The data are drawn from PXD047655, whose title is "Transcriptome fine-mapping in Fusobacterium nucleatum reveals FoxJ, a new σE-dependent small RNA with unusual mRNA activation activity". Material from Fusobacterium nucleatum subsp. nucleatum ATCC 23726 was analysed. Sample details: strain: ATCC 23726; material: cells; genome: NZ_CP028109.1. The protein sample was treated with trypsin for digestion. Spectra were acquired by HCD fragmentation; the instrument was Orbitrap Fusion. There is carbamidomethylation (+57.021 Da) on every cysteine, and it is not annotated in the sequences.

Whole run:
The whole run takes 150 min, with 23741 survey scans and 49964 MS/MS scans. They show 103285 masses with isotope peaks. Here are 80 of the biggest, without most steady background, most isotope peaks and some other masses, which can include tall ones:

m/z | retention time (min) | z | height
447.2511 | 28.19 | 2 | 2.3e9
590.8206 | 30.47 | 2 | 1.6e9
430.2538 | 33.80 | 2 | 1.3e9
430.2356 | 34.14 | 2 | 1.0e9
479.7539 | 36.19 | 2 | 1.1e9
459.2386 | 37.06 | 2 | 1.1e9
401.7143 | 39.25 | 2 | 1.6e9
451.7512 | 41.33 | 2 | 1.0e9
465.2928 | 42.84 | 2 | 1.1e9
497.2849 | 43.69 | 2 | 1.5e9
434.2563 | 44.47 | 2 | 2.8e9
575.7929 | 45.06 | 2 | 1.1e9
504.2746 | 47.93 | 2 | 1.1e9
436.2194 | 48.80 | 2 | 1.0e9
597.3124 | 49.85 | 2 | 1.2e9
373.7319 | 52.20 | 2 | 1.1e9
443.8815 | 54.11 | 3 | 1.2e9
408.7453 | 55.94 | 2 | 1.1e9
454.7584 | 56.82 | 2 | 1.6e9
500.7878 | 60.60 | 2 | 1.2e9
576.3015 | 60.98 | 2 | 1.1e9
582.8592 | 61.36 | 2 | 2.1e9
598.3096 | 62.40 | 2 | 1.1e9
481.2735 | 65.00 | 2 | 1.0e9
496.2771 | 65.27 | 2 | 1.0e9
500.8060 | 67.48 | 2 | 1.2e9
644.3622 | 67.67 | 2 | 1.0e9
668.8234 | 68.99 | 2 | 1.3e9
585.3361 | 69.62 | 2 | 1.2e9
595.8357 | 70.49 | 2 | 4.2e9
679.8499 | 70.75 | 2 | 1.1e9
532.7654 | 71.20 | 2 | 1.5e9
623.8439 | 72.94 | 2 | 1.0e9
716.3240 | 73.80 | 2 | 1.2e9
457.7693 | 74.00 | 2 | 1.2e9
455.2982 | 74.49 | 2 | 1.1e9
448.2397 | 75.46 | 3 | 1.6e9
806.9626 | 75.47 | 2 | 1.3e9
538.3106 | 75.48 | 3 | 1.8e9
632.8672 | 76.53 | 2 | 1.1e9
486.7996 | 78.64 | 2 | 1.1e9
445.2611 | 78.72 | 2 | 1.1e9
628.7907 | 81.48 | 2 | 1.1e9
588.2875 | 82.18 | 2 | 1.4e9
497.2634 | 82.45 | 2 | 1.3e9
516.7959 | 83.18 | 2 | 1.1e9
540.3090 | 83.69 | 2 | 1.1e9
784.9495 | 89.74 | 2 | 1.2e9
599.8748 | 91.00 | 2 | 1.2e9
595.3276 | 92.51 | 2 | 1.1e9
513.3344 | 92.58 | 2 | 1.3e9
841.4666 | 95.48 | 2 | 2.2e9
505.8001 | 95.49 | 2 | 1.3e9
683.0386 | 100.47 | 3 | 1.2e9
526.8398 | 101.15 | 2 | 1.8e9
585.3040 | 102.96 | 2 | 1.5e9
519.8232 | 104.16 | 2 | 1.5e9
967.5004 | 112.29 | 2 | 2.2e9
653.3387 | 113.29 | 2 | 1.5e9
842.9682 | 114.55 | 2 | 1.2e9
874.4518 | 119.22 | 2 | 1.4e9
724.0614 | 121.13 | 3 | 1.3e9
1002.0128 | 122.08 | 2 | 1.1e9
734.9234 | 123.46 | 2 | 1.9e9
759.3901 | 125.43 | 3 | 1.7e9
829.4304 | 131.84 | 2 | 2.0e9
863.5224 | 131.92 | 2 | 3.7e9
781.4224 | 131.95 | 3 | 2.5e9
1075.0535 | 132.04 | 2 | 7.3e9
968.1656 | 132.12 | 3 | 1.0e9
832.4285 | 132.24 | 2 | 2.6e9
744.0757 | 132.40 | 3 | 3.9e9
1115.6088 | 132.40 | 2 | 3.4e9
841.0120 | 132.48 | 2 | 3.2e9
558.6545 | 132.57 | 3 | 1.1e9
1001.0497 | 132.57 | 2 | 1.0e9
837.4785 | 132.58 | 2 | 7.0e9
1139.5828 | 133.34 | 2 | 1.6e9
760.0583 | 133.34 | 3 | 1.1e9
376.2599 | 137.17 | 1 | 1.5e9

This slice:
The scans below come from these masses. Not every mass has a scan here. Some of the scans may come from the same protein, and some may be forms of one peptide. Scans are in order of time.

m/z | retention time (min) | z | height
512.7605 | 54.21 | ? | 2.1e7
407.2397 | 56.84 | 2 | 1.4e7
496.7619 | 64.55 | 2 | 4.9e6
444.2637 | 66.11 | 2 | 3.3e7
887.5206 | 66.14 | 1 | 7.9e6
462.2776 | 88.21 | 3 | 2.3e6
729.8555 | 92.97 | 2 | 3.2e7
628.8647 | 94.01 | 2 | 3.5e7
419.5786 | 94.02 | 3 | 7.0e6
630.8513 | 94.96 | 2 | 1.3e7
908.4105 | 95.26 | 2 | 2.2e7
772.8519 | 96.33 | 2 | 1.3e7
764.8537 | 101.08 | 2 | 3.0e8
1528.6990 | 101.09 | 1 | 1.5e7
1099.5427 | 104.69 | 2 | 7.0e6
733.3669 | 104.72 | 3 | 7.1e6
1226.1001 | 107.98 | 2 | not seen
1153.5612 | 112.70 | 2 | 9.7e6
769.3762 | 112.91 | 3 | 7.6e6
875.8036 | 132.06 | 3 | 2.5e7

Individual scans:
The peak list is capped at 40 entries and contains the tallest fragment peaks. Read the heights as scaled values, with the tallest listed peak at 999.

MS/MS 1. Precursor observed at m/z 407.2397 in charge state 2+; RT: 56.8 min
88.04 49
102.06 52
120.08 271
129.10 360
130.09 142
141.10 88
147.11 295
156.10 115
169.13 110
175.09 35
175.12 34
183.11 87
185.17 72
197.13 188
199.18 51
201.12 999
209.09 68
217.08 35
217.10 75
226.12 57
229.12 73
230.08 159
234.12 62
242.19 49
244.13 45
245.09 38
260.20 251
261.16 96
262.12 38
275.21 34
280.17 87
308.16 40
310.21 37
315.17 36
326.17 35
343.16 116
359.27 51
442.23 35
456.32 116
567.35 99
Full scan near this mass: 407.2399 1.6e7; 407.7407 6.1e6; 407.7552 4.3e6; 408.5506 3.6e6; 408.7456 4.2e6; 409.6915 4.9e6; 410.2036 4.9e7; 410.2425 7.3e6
Plausible peptides:
1. DIEPVIK [fairly confident, 90%]
From: DUF4015 domain-containing protein (HMPREF0397_1175, D5RD90)
Peak labels: a2 = 201.12, y1-18 = 129.10, y1 = 147.11, y2 = 260.20, int. PV = 197.13, y1-17 = 130.09, y4 = 456.32, int. PV-28 = 169.13, y5-18 = 567.35, b2 = 229.12, imm(E) = 102.06, y3 = 359.27, a1 = 88.04, y2-18 = 242.19, int. EPV-18 = 308.16, int. PVI = 310.21, int. EPV = 326.17

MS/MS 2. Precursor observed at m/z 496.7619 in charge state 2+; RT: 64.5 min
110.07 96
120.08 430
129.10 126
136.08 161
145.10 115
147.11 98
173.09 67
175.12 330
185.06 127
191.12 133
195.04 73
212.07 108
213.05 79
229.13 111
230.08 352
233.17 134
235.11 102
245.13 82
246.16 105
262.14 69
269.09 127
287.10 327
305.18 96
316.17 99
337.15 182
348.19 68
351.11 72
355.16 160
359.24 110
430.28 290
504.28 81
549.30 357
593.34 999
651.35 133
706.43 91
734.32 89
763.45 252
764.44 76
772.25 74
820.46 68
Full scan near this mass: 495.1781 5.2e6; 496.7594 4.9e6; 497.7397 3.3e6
Plausible peptides:
1. DNGIYAIAR [confident, 99%]
From: DUF4015 domain-containing protein (HMPREF0397_1175, D5RD90)
Peak labels: y5 = 593.34, b2 = 230.08, y1 = 175.12, b3 = 287.10, y4 = 430.28, y7 = 763.45, imm(Y) = 136.08, b3-18 = 269.09, y2-17 = 229.13, y3 = 359.24, b2-18 = 212.07, y2 = 246.16, int. YA = 235.11, y6 = 706.43, b2-17 = 213.05, int. IYA = 348.19

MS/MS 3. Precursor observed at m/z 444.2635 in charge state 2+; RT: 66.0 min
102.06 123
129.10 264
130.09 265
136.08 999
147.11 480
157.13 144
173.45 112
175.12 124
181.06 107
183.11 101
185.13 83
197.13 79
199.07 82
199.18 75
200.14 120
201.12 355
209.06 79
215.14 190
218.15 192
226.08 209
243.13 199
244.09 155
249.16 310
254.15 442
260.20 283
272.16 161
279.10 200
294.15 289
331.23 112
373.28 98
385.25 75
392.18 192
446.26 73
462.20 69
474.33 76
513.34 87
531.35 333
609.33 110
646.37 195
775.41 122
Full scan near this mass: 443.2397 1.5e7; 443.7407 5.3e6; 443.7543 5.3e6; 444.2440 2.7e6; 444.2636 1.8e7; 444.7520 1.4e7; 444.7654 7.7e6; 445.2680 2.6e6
Plausible peptides:
1. ENIGTLIK [confident, 99%]
From: DUF4015 domain-containing protein (HMPREF0397_1175, D5RD90)
Peak labels: y1 = 147.11, int. IGT-18 = 254.15, y5 = 531.35, y2 = 260.20, y1-17 = 130.09, y1-18 = 129.10, b2-18 = 226.08, int. IGT = 272.16, b2 = 244.09, a1 = 102.06, y3 = 373.28, y5-18 = 513.34, y4 = 474.33, int. IGTL = 385.25

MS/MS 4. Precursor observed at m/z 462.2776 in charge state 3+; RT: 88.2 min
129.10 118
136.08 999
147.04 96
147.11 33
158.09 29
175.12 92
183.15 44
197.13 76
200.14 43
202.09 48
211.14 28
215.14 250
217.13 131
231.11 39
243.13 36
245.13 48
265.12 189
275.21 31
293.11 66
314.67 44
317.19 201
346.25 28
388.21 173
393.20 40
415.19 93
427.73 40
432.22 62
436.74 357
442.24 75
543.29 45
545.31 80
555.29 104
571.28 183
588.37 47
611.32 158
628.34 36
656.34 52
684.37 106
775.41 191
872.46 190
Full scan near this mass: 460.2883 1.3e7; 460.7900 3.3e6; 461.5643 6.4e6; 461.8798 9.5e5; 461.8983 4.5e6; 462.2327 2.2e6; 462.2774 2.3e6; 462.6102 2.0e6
Plausible peptides:
1. GRLDELIELAKK [fairly confident, 90%]
From: DUF4015 domain-containing protein (HMPREF0397_1175, D5RD90)
Peak labels: b5 = 571.28, y1-18 = 129.10, b6 = 684.37, b4 = 442.24, y5 = 588.37, a5 = 543.29, y1 = 147.11, y2 = 275.21, y3 = 346.25

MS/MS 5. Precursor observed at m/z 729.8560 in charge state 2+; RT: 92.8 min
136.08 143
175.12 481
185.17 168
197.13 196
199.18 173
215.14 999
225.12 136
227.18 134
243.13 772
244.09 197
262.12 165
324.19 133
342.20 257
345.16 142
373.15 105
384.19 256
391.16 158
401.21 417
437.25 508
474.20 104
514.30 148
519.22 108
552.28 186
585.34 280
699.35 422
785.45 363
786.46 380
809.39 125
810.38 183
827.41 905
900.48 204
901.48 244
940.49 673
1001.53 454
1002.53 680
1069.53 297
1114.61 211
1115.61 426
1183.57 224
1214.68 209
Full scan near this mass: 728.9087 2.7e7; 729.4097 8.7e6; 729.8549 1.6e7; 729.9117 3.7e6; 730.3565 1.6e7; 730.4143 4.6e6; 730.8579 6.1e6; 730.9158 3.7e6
Plausible peptides:
1. AGFNEIQFDYVR [confident, 99%]
From: DUF4015 domain-containing protein (HMPREF0397_1175, D5RD90)
Peak labels: y6 = 827.41, y7 = 940.49, y3 = 437.25, y1 = 175.12, y5 = 699.35, y8 = 1069.53, y9 = 1183.57, y4 = 552.28, y6-17 = 810.38, int. FNE = 391.16, imm(Y) = 136.08, y6-18 = 809.39, b5 = 519.22, b4-17 = 373.15

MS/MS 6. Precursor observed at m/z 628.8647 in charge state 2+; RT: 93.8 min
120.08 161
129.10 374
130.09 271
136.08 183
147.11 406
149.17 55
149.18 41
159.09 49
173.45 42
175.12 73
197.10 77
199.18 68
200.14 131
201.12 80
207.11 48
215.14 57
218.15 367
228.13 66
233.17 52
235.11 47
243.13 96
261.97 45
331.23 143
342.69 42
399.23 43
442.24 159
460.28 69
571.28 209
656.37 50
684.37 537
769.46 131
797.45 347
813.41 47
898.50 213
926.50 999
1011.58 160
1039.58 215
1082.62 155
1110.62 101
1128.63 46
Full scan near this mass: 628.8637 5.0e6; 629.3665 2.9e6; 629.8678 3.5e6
Compared with scan 4, this peptide measures about 128.10 Da lighter. The peaks in common include that scan's b4, b5, b6 and y1. Shifted by that mass: that scan's y3 to 218.15 (y2 here), y5 to 460.28 (y4 here).
Plausible peptides:
1. GRLDELIELAK [confident, 99%]
From: DUF4015 domain-containing protein (HMPREF0397_1175, D5RD90)
Peak labels: b8 = 926.50, b6 = 684.37, y1 = 147.11, y1-18 = 129.10, y2 = 218.15, b7 = 797.45, y1-17 = 130.09, b9 = 1039.58, a8 = 898.50, b5 = 571.28, a9 = 1011.58, b4 = 442.24, a10 = 1082.62, y3 = 331.23, y2-18 = 200.14, a7 = 769.46, b10 = 1110.62, int. EL = 243.13, y2-17 = 201.12, b2-17 = 197.10, y4 = 460.28, int. EL-28 = 215.14, a6 = 656.37, b7^2 = 399.23, b6^2 = 342.69

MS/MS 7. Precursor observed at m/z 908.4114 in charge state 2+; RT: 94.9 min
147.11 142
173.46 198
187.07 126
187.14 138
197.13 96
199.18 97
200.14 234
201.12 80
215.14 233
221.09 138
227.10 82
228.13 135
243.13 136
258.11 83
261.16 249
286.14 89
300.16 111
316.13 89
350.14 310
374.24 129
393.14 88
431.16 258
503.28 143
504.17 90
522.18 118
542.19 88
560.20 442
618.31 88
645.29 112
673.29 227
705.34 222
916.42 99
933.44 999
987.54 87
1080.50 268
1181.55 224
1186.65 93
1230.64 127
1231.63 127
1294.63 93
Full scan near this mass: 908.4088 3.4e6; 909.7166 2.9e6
Plausible peptides:
1. GDYGELTFPMSDEINK [confident, 99%]
From: DUF4015 domain-containing protein (HMPREF0397_1175, D5RD90)
Peak labels: y8 = 933.44, int. PMSDE = 560.20, int. YGE = 350.14, y9 = 1080.50, int. PMSD = 431.16, y2 = 261.16, int. IN-28 = 200.14, int. LT = 215.14, int. PMSDEI = 673.29, y10 = 1181.55, y6 = 705.34, y4 = 503.28, y1 = 147.11, int. LT-28 = 187.14, int. YG = 221.09, int. EL = 243.13, int. IN = 228.13, y3 = 374.24, int. GE = 187.07, b5 = 522.18, int. GEL = 300.16, y8-17 = 916.42, int. LT-18 = 197.13, y11 = 1294.63, b5-18 = 504.17, int. PMS = 316.13, b4 = 393.14, y5 = 618.31

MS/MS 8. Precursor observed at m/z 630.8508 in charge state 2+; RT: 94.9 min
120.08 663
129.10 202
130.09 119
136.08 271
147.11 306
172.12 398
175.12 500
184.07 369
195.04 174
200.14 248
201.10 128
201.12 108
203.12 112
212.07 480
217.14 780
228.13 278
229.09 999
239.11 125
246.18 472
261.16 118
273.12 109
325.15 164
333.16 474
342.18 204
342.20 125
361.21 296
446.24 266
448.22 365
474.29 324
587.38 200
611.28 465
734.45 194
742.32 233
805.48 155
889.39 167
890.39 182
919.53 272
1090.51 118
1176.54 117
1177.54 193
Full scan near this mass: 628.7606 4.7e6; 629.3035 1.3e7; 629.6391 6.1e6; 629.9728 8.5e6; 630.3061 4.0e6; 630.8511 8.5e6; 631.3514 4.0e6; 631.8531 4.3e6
Plausible peptides:
1. NNINAFIIDVK [tentative, 50%]
2. NNLNAFIIDVK [tentative, 50%]
Leucine and isoleucine cannot be told apart here.
From: DUF4015 domain-containing protein (HMPREF0397_1175, D5RD90)
Peak labels (best match): b2 = 229.09, imm(F) = 120.08, b2-17 = 212.07, int. NAF = 333.16, y2 = 246.18, y4 = 474.29, y1 = 147.11, y3 = 361.21, int. NI = 228.13, y8 = 919.53, int. INAF = 446.24, int. NI-28 = 200.14, b3 = 342.18, y1-18 = 129.10, y5 = 587.38, y6 = 734.45, b3-17 = 325.15, y7 = 805.48, a2 = 201.10, int. IID = 342.20, y1-17 = 130.09, int. FI = 261.16
Another precursor seems to contribute: MINLTHSSIFMYSADR/3 at m/z 629.30, with y1 = 175.12, y4 = 448.22, y5 = 611.28, y6 = 742.32, y7 = 889.39, y10 = 1176.54

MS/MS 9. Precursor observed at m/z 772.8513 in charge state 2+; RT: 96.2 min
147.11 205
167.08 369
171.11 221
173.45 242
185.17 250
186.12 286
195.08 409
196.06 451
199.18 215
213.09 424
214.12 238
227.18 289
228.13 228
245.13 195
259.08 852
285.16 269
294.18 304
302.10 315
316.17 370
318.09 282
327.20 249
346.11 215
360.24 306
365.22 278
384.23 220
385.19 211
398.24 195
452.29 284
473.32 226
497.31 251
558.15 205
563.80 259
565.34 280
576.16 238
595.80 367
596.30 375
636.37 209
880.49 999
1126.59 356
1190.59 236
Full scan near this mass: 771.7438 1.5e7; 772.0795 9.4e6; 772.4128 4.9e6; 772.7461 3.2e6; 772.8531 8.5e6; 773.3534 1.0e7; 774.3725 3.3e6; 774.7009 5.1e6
Plausible peptides:
1. EM(ox)SDDAPFASLAFK [fairly confident, 90%]
From: a variant or close relative of Elongation factor G (fusA, Q8R602)
Peak labels: y8 = 880.49, b2-18 = 259.08, b2-64 = 213.09, int. APF = 316.17, int. DDA = 302.10, y2 = 294.18, int. SDD = 318.09, y5 = 565.34, y3 = 365.22, b5-18 = 576.16, b3-18 = 346.11, y6 = 636.37, y1 = 147.11

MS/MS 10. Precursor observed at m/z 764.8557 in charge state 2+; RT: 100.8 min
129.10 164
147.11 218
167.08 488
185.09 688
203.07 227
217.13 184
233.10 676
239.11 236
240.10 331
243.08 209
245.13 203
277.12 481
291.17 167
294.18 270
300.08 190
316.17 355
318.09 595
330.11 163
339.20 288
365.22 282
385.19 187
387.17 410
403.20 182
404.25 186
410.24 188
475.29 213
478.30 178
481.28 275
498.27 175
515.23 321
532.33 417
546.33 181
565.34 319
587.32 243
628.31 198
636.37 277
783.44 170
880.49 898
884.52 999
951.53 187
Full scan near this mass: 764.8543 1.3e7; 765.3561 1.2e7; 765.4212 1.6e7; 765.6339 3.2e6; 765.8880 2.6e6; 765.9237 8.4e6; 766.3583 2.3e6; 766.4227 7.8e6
Compared with scan 9, the neutral mass is about 15.99 Da lighter. Recurring here: scan 9's y1, y2, y3, y5, y6 and y8.
Plausible peptides:
1. EMSDDAPFASLAFK [confident, 99%]
From: a variant or close relative of Elongation factor G (fusA, Q8R602)
Peak labels: y8 = 880.49, a2 = 233.10, int. SDD = 318.09, int. APF = 316.17, y5 = 565.34, y3 = 365.22, y6 = 636.37, y2 = 294.18, int. PFASLA = 587.32, y1 = 147.11, b2-18 = 243.08, int. SDD-18 = 300.08, y9 = 951.53, int. PFAS = 403.20, y4 = 478.30, y7 = 783.44, y1-18 = 129.10, b3-18 = 330.11
Another precursor seems to contribute: QQFEIPIQAALGSK/2 at m/z 765.42, with y3 = 291.17, y4 = 404.25, y5 = 475.29, y6 = 546.33, y9 = 884.52

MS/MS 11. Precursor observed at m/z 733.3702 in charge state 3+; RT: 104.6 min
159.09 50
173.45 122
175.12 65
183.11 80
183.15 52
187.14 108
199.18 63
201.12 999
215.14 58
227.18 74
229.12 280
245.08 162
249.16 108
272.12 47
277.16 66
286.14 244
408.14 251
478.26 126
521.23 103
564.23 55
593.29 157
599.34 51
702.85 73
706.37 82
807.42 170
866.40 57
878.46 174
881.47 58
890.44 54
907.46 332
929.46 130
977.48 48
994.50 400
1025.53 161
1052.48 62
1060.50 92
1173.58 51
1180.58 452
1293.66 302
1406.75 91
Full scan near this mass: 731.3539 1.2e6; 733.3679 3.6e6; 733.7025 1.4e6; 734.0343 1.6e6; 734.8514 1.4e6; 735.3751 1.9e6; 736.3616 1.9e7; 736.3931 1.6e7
Plausible peptides:
1. DLGVDEYILWSPTNRYEK [fairly confident, 90%]
From: DUF4015 domain-containing protein (HMPREF0397_1175, D5RD90)
Peak labels: a2 = 201.12, y9 = 1180.58, y8 = 994.50, y7 = 907.46, y10 = 1293.66, b2 = 229.12, int. DEY = 408.14, b3 = 286.14, int. DE = 245.08, int. YI-28 = 249.16, int. DEYI = 521.23, y11 = 1406.75, int. IL = 227.18, int. YI = 277.16, int. IL-28 = 199.18, y7-17 = 890.44, imm(W) = 159.09, y8-17 = 977.48, int. GVD = 272.12
Another precursor seems to contribute: KEEVLSQDMLFATLDTTTR/3 at m/z 733.37, with y1 = 175.12, y4 = 478.26, y5 = 593.29, b5 = 599.34, y6 = 706.37, y7 = 807.42, y8 = 878.46, b8 = 929.46, y9 = 1025.53, b9 = 1060.50, b10 = 1173.58

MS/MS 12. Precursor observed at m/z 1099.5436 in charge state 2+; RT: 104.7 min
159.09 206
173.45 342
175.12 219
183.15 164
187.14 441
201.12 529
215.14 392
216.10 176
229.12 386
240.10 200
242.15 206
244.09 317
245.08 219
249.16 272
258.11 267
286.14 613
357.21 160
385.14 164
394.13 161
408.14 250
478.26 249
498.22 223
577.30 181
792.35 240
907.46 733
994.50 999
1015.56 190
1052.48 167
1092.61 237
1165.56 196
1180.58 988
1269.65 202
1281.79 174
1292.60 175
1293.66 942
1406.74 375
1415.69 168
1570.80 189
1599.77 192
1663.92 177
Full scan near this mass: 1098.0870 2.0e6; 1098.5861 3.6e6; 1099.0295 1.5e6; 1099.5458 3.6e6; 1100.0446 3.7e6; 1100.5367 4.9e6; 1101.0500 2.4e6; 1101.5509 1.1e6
The same neutral mass as scan 11, in a different charge state and at about the same time. The peaks in common include that scan's b2, b3, y7, y8, y9, y10 and y11.
Plausible peptides:
1. DLGVDEYILWSPTNRYEK [fairly confident, 90%]
From: DUF4015 domain-containing protein (HMPREF0397_1175, D5RD90)
Peak labels: y8 = 994.50, y9 = 1180.58, y10 = 1293.66, y7 = 907.46, b3 = 286.14, a2 = 201.12, b2 = 229.12, y11 = 1406.74, int. DEY = 408.14, b7 = 792.35, int. DE = 245.08, imm(W) = 159.09, int. TN = 216.10

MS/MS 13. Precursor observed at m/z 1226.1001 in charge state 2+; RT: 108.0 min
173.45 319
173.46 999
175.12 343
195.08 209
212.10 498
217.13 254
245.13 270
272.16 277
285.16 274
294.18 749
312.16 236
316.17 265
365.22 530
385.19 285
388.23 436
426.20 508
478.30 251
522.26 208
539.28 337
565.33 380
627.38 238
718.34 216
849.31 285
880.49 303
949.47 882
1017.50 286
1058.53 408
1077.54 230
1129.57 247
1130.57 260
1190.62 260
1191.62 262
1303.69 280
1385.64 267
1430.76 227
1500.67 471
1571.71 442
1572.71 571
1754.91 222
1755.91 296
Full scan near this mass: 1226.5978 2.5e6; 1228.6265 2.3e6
Against scan 10, the neutral mass is about 922.49 Da heavier. Shared peaks include scan 10's y2, y3, y4, y5 and y8.
Plausible peptides:
1. NPDVLIDREMSDDAPFASLAFK [fairly confident, 90%]
From: a variant or close relative of Elongation factor G (fusA, Q8R602)
Peak labels: y2 = 294.18, b14+i = 1572.71, y3 = 365.22, b4 = 426.20, b2 = 212.10, b13 = 1500.67, b14 = 1571.71, y5 = 565.33, b5 = 539.28, y8 = 880.49, int. ASL = 272.16, b12 = 1385.64, int. APF = 316.17, y4 = 478.30, int. PDV = 312.16, b2-17 = 195.08, b5-17 = 522.26

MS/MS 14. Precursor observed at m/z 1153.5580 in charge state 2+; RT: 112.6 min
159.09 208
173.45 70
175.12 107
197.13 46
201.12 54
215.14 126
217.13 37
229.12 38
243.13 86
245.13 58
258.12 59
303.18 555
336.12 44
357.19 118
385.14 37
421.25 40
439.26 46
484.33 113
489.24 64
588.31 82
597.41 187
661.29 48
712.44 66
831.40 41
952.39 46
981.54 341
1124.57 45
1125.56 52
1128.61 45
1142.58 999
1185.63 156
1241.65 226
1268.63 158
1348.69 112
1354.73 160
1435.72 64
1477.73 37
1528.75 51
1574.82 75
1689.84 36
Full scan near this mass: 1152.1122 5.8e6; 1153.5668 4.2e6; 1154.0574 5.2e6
Plausible peptides:
1. VAWMEDGYLVPTLNEAVDQR [confident, 98%]
From: DUF4015 domain-containing protein (HMPREF0397_1175, D5RD90)
Peak labels: y10 = 1142.58, y2 = 303.18, y11 = 1241.65, imm(W) = 159.09, y12 = 1354.73, int. TL = 215.14, b3 = 357.19, y1 = 175.12, y5 = 588.31, y14 = 1574.82, int. AW = 258.12, y10-17 = 1125.56, int. VP = 197.13, b8 = 952.39, y10-18 = 1124.57, int. DGY = 336.12, y7 = 831.40, y15 = 1689.84

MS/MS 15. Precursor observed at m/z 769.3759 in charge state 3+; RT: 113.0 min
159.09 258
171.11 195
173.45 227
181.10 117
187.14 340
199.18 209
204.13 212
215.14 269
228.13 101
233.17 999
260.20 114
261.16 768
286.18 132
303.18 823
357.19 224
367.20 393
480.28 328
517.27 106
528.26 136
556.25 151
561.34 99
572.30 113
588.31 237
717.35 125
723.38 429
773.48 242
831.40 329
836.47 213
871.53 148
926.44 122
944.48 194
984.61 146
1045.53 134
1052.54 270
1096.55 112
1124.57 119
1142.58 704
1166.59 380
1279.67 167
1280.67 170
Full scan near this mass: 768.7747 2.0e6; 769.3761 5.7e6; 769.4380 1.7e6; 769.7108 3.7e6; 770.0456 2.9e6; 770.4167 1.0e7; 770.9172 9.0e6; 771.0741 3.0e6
The same neutral mass as scan 14, in a different charge state and at about the same time. Recurring here: scan 14's b3, y2, y5, y7 and y10.
Plausible peptides:
1. VAWMEDGYLVPTLNEAVDQR [confident, 99%]
From: DUF4015 domain-containing protein (HMPREF0397_1175, D5RD90)
Peak labels: y2 = 303.18, y10 = 1142.58, y7 = 831.40, imm(W) = 159.09, y5 = 588.31, b3 = 357.19, b2 = 171.11, y8 = 944.48, y9 = 1045.53, y6 = 717.35, y10-18 = 1124.57, y4 = 517.27

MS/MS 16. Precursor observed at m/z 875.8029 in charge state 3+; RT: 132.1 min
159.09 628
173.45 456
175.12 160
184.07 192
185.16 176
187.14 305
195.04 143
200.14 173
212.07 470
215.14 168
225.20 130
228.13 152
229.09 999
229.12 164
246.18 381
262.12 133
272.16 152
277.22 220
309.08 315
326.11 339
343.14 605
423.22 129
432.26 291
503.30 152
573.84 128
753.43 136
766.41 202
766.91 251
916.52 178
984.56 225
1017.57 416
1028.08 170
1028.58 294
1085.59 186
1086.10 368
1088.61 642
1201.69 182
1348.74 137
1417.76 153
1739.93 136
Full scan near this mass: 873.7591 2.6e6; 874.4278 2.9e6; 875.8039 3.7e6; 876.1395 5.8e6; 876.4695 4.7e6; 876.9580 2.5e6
Plausible peptides:
1. NNNIDSPAIIRPWIQAFTAAWVK [fairly confident, 90%]
From: DUF4015 domain-containing protein (HMPREF0397_1175, D5RD90)
Peak labels: b2 = 229.09, imm(W) = 159.09, b3 = 343.14, b2-17 = 212.07, y2 = 246.18, y19^2+i = 1086.10, b3-17 = 326.11, y18^2+i = 1028.58, y3 = 432.26, y17^2 = 984.56, y19^2 = 1085.59, int. NI-28 = 200.14, y18^2 = 1028.08, int. ID = 229.12, y12 = 1417.76, int. NI = 228.13, y4 = 503.30

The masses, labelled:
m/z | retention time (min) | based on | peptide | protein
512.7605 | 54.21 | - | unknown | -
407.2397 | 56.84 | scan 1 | DIEPVIK | DUF4015 domain-containing protein (D5RD90)
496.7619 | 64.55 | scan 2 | DNGIYAIAR | DUF4015 domain-containing protein (D5RD90)
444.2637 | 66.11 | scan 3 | ENIGTLIK | DUF4015 domain-containing protein (D5RD90)
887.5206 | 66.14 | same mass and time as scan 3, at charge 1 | ENIGTLIK | DUF4015 domain-containing protein (D5RD90)
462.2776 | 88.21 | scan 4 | GRLDELIELAKK | DUF4015 domain-containing protein (D5RD90)
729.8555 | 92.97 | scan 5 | AGFNEIQFDYVR | DUF4015 domain-containing protein (D5RD90)
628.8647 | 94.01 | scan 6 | GRLDELIELAK | DUF4015 domain-containing protein (D5RD90)
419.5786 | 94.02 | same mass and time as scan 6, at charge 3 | GRLDELIELAK | DUF4015 domain-containing protein (D5RD90)
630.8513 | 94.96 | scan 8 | NNINAFIIDVK (I or L uncertain) | DUF4015 domain-containing protein (D5RD90)
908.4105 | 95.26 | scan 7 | GDYGELTFPMSDEINK | DUF4015 domain-containing protein (D5RD90)
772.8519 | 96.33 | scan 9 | EM(ox)SDDAPFASLAFK | a variant or close relative of fusA
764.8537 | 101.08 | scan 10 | EMSDDAPFASLAFK | a variant or close relative of fusA
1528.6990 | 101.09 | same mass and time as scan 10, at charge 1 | EMSDDAPFASLAFK | a variant or close relative of fusA
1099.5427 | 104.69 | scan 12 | DLGVDEYILWSPTNRYEK | DUF4015 domain-containing protein (D5RD90)
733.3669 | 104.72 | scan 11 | DLGVDEYILWSPTNRYEK | DUF4015 domain-containing protein (D5RD90)
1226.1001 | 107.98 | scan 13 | NPDVLIDREMSDDAPFASLAFK | a variant or close relative of fusA
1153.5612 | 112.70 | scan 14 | VAWMEDGYLVPTLNEAVDQR | DUF4015 domain-containing protein (D5RD90)
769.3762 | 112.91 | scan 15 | VAWMEDGYLVPTLNEAVDQR | DUF4015 domain-containing protein (D5RD90)
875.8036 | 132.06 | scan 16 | NNNIDSPAIIRPWIQAFTAAWVK | DUF4015 domain-containing protein (D5RD90)

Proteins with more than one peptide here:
- Scans 1, 2, 3, 4, 5, 6, 7, 8, 11, 12, 14, 15 and 16: 11 peptides of DUF4015 domain-containing protein (HMPREF0397_1175, D5RD90). These scans cover residues 52-59, 102-121, 157-195, 208-214, 218-226, 283-294, 408-430 and 449-466 of its 468 residues.
- Scans 9, 10 and 13: 2 peptides of Elongation factor G (fusA, Q8R602) or of its close relatives.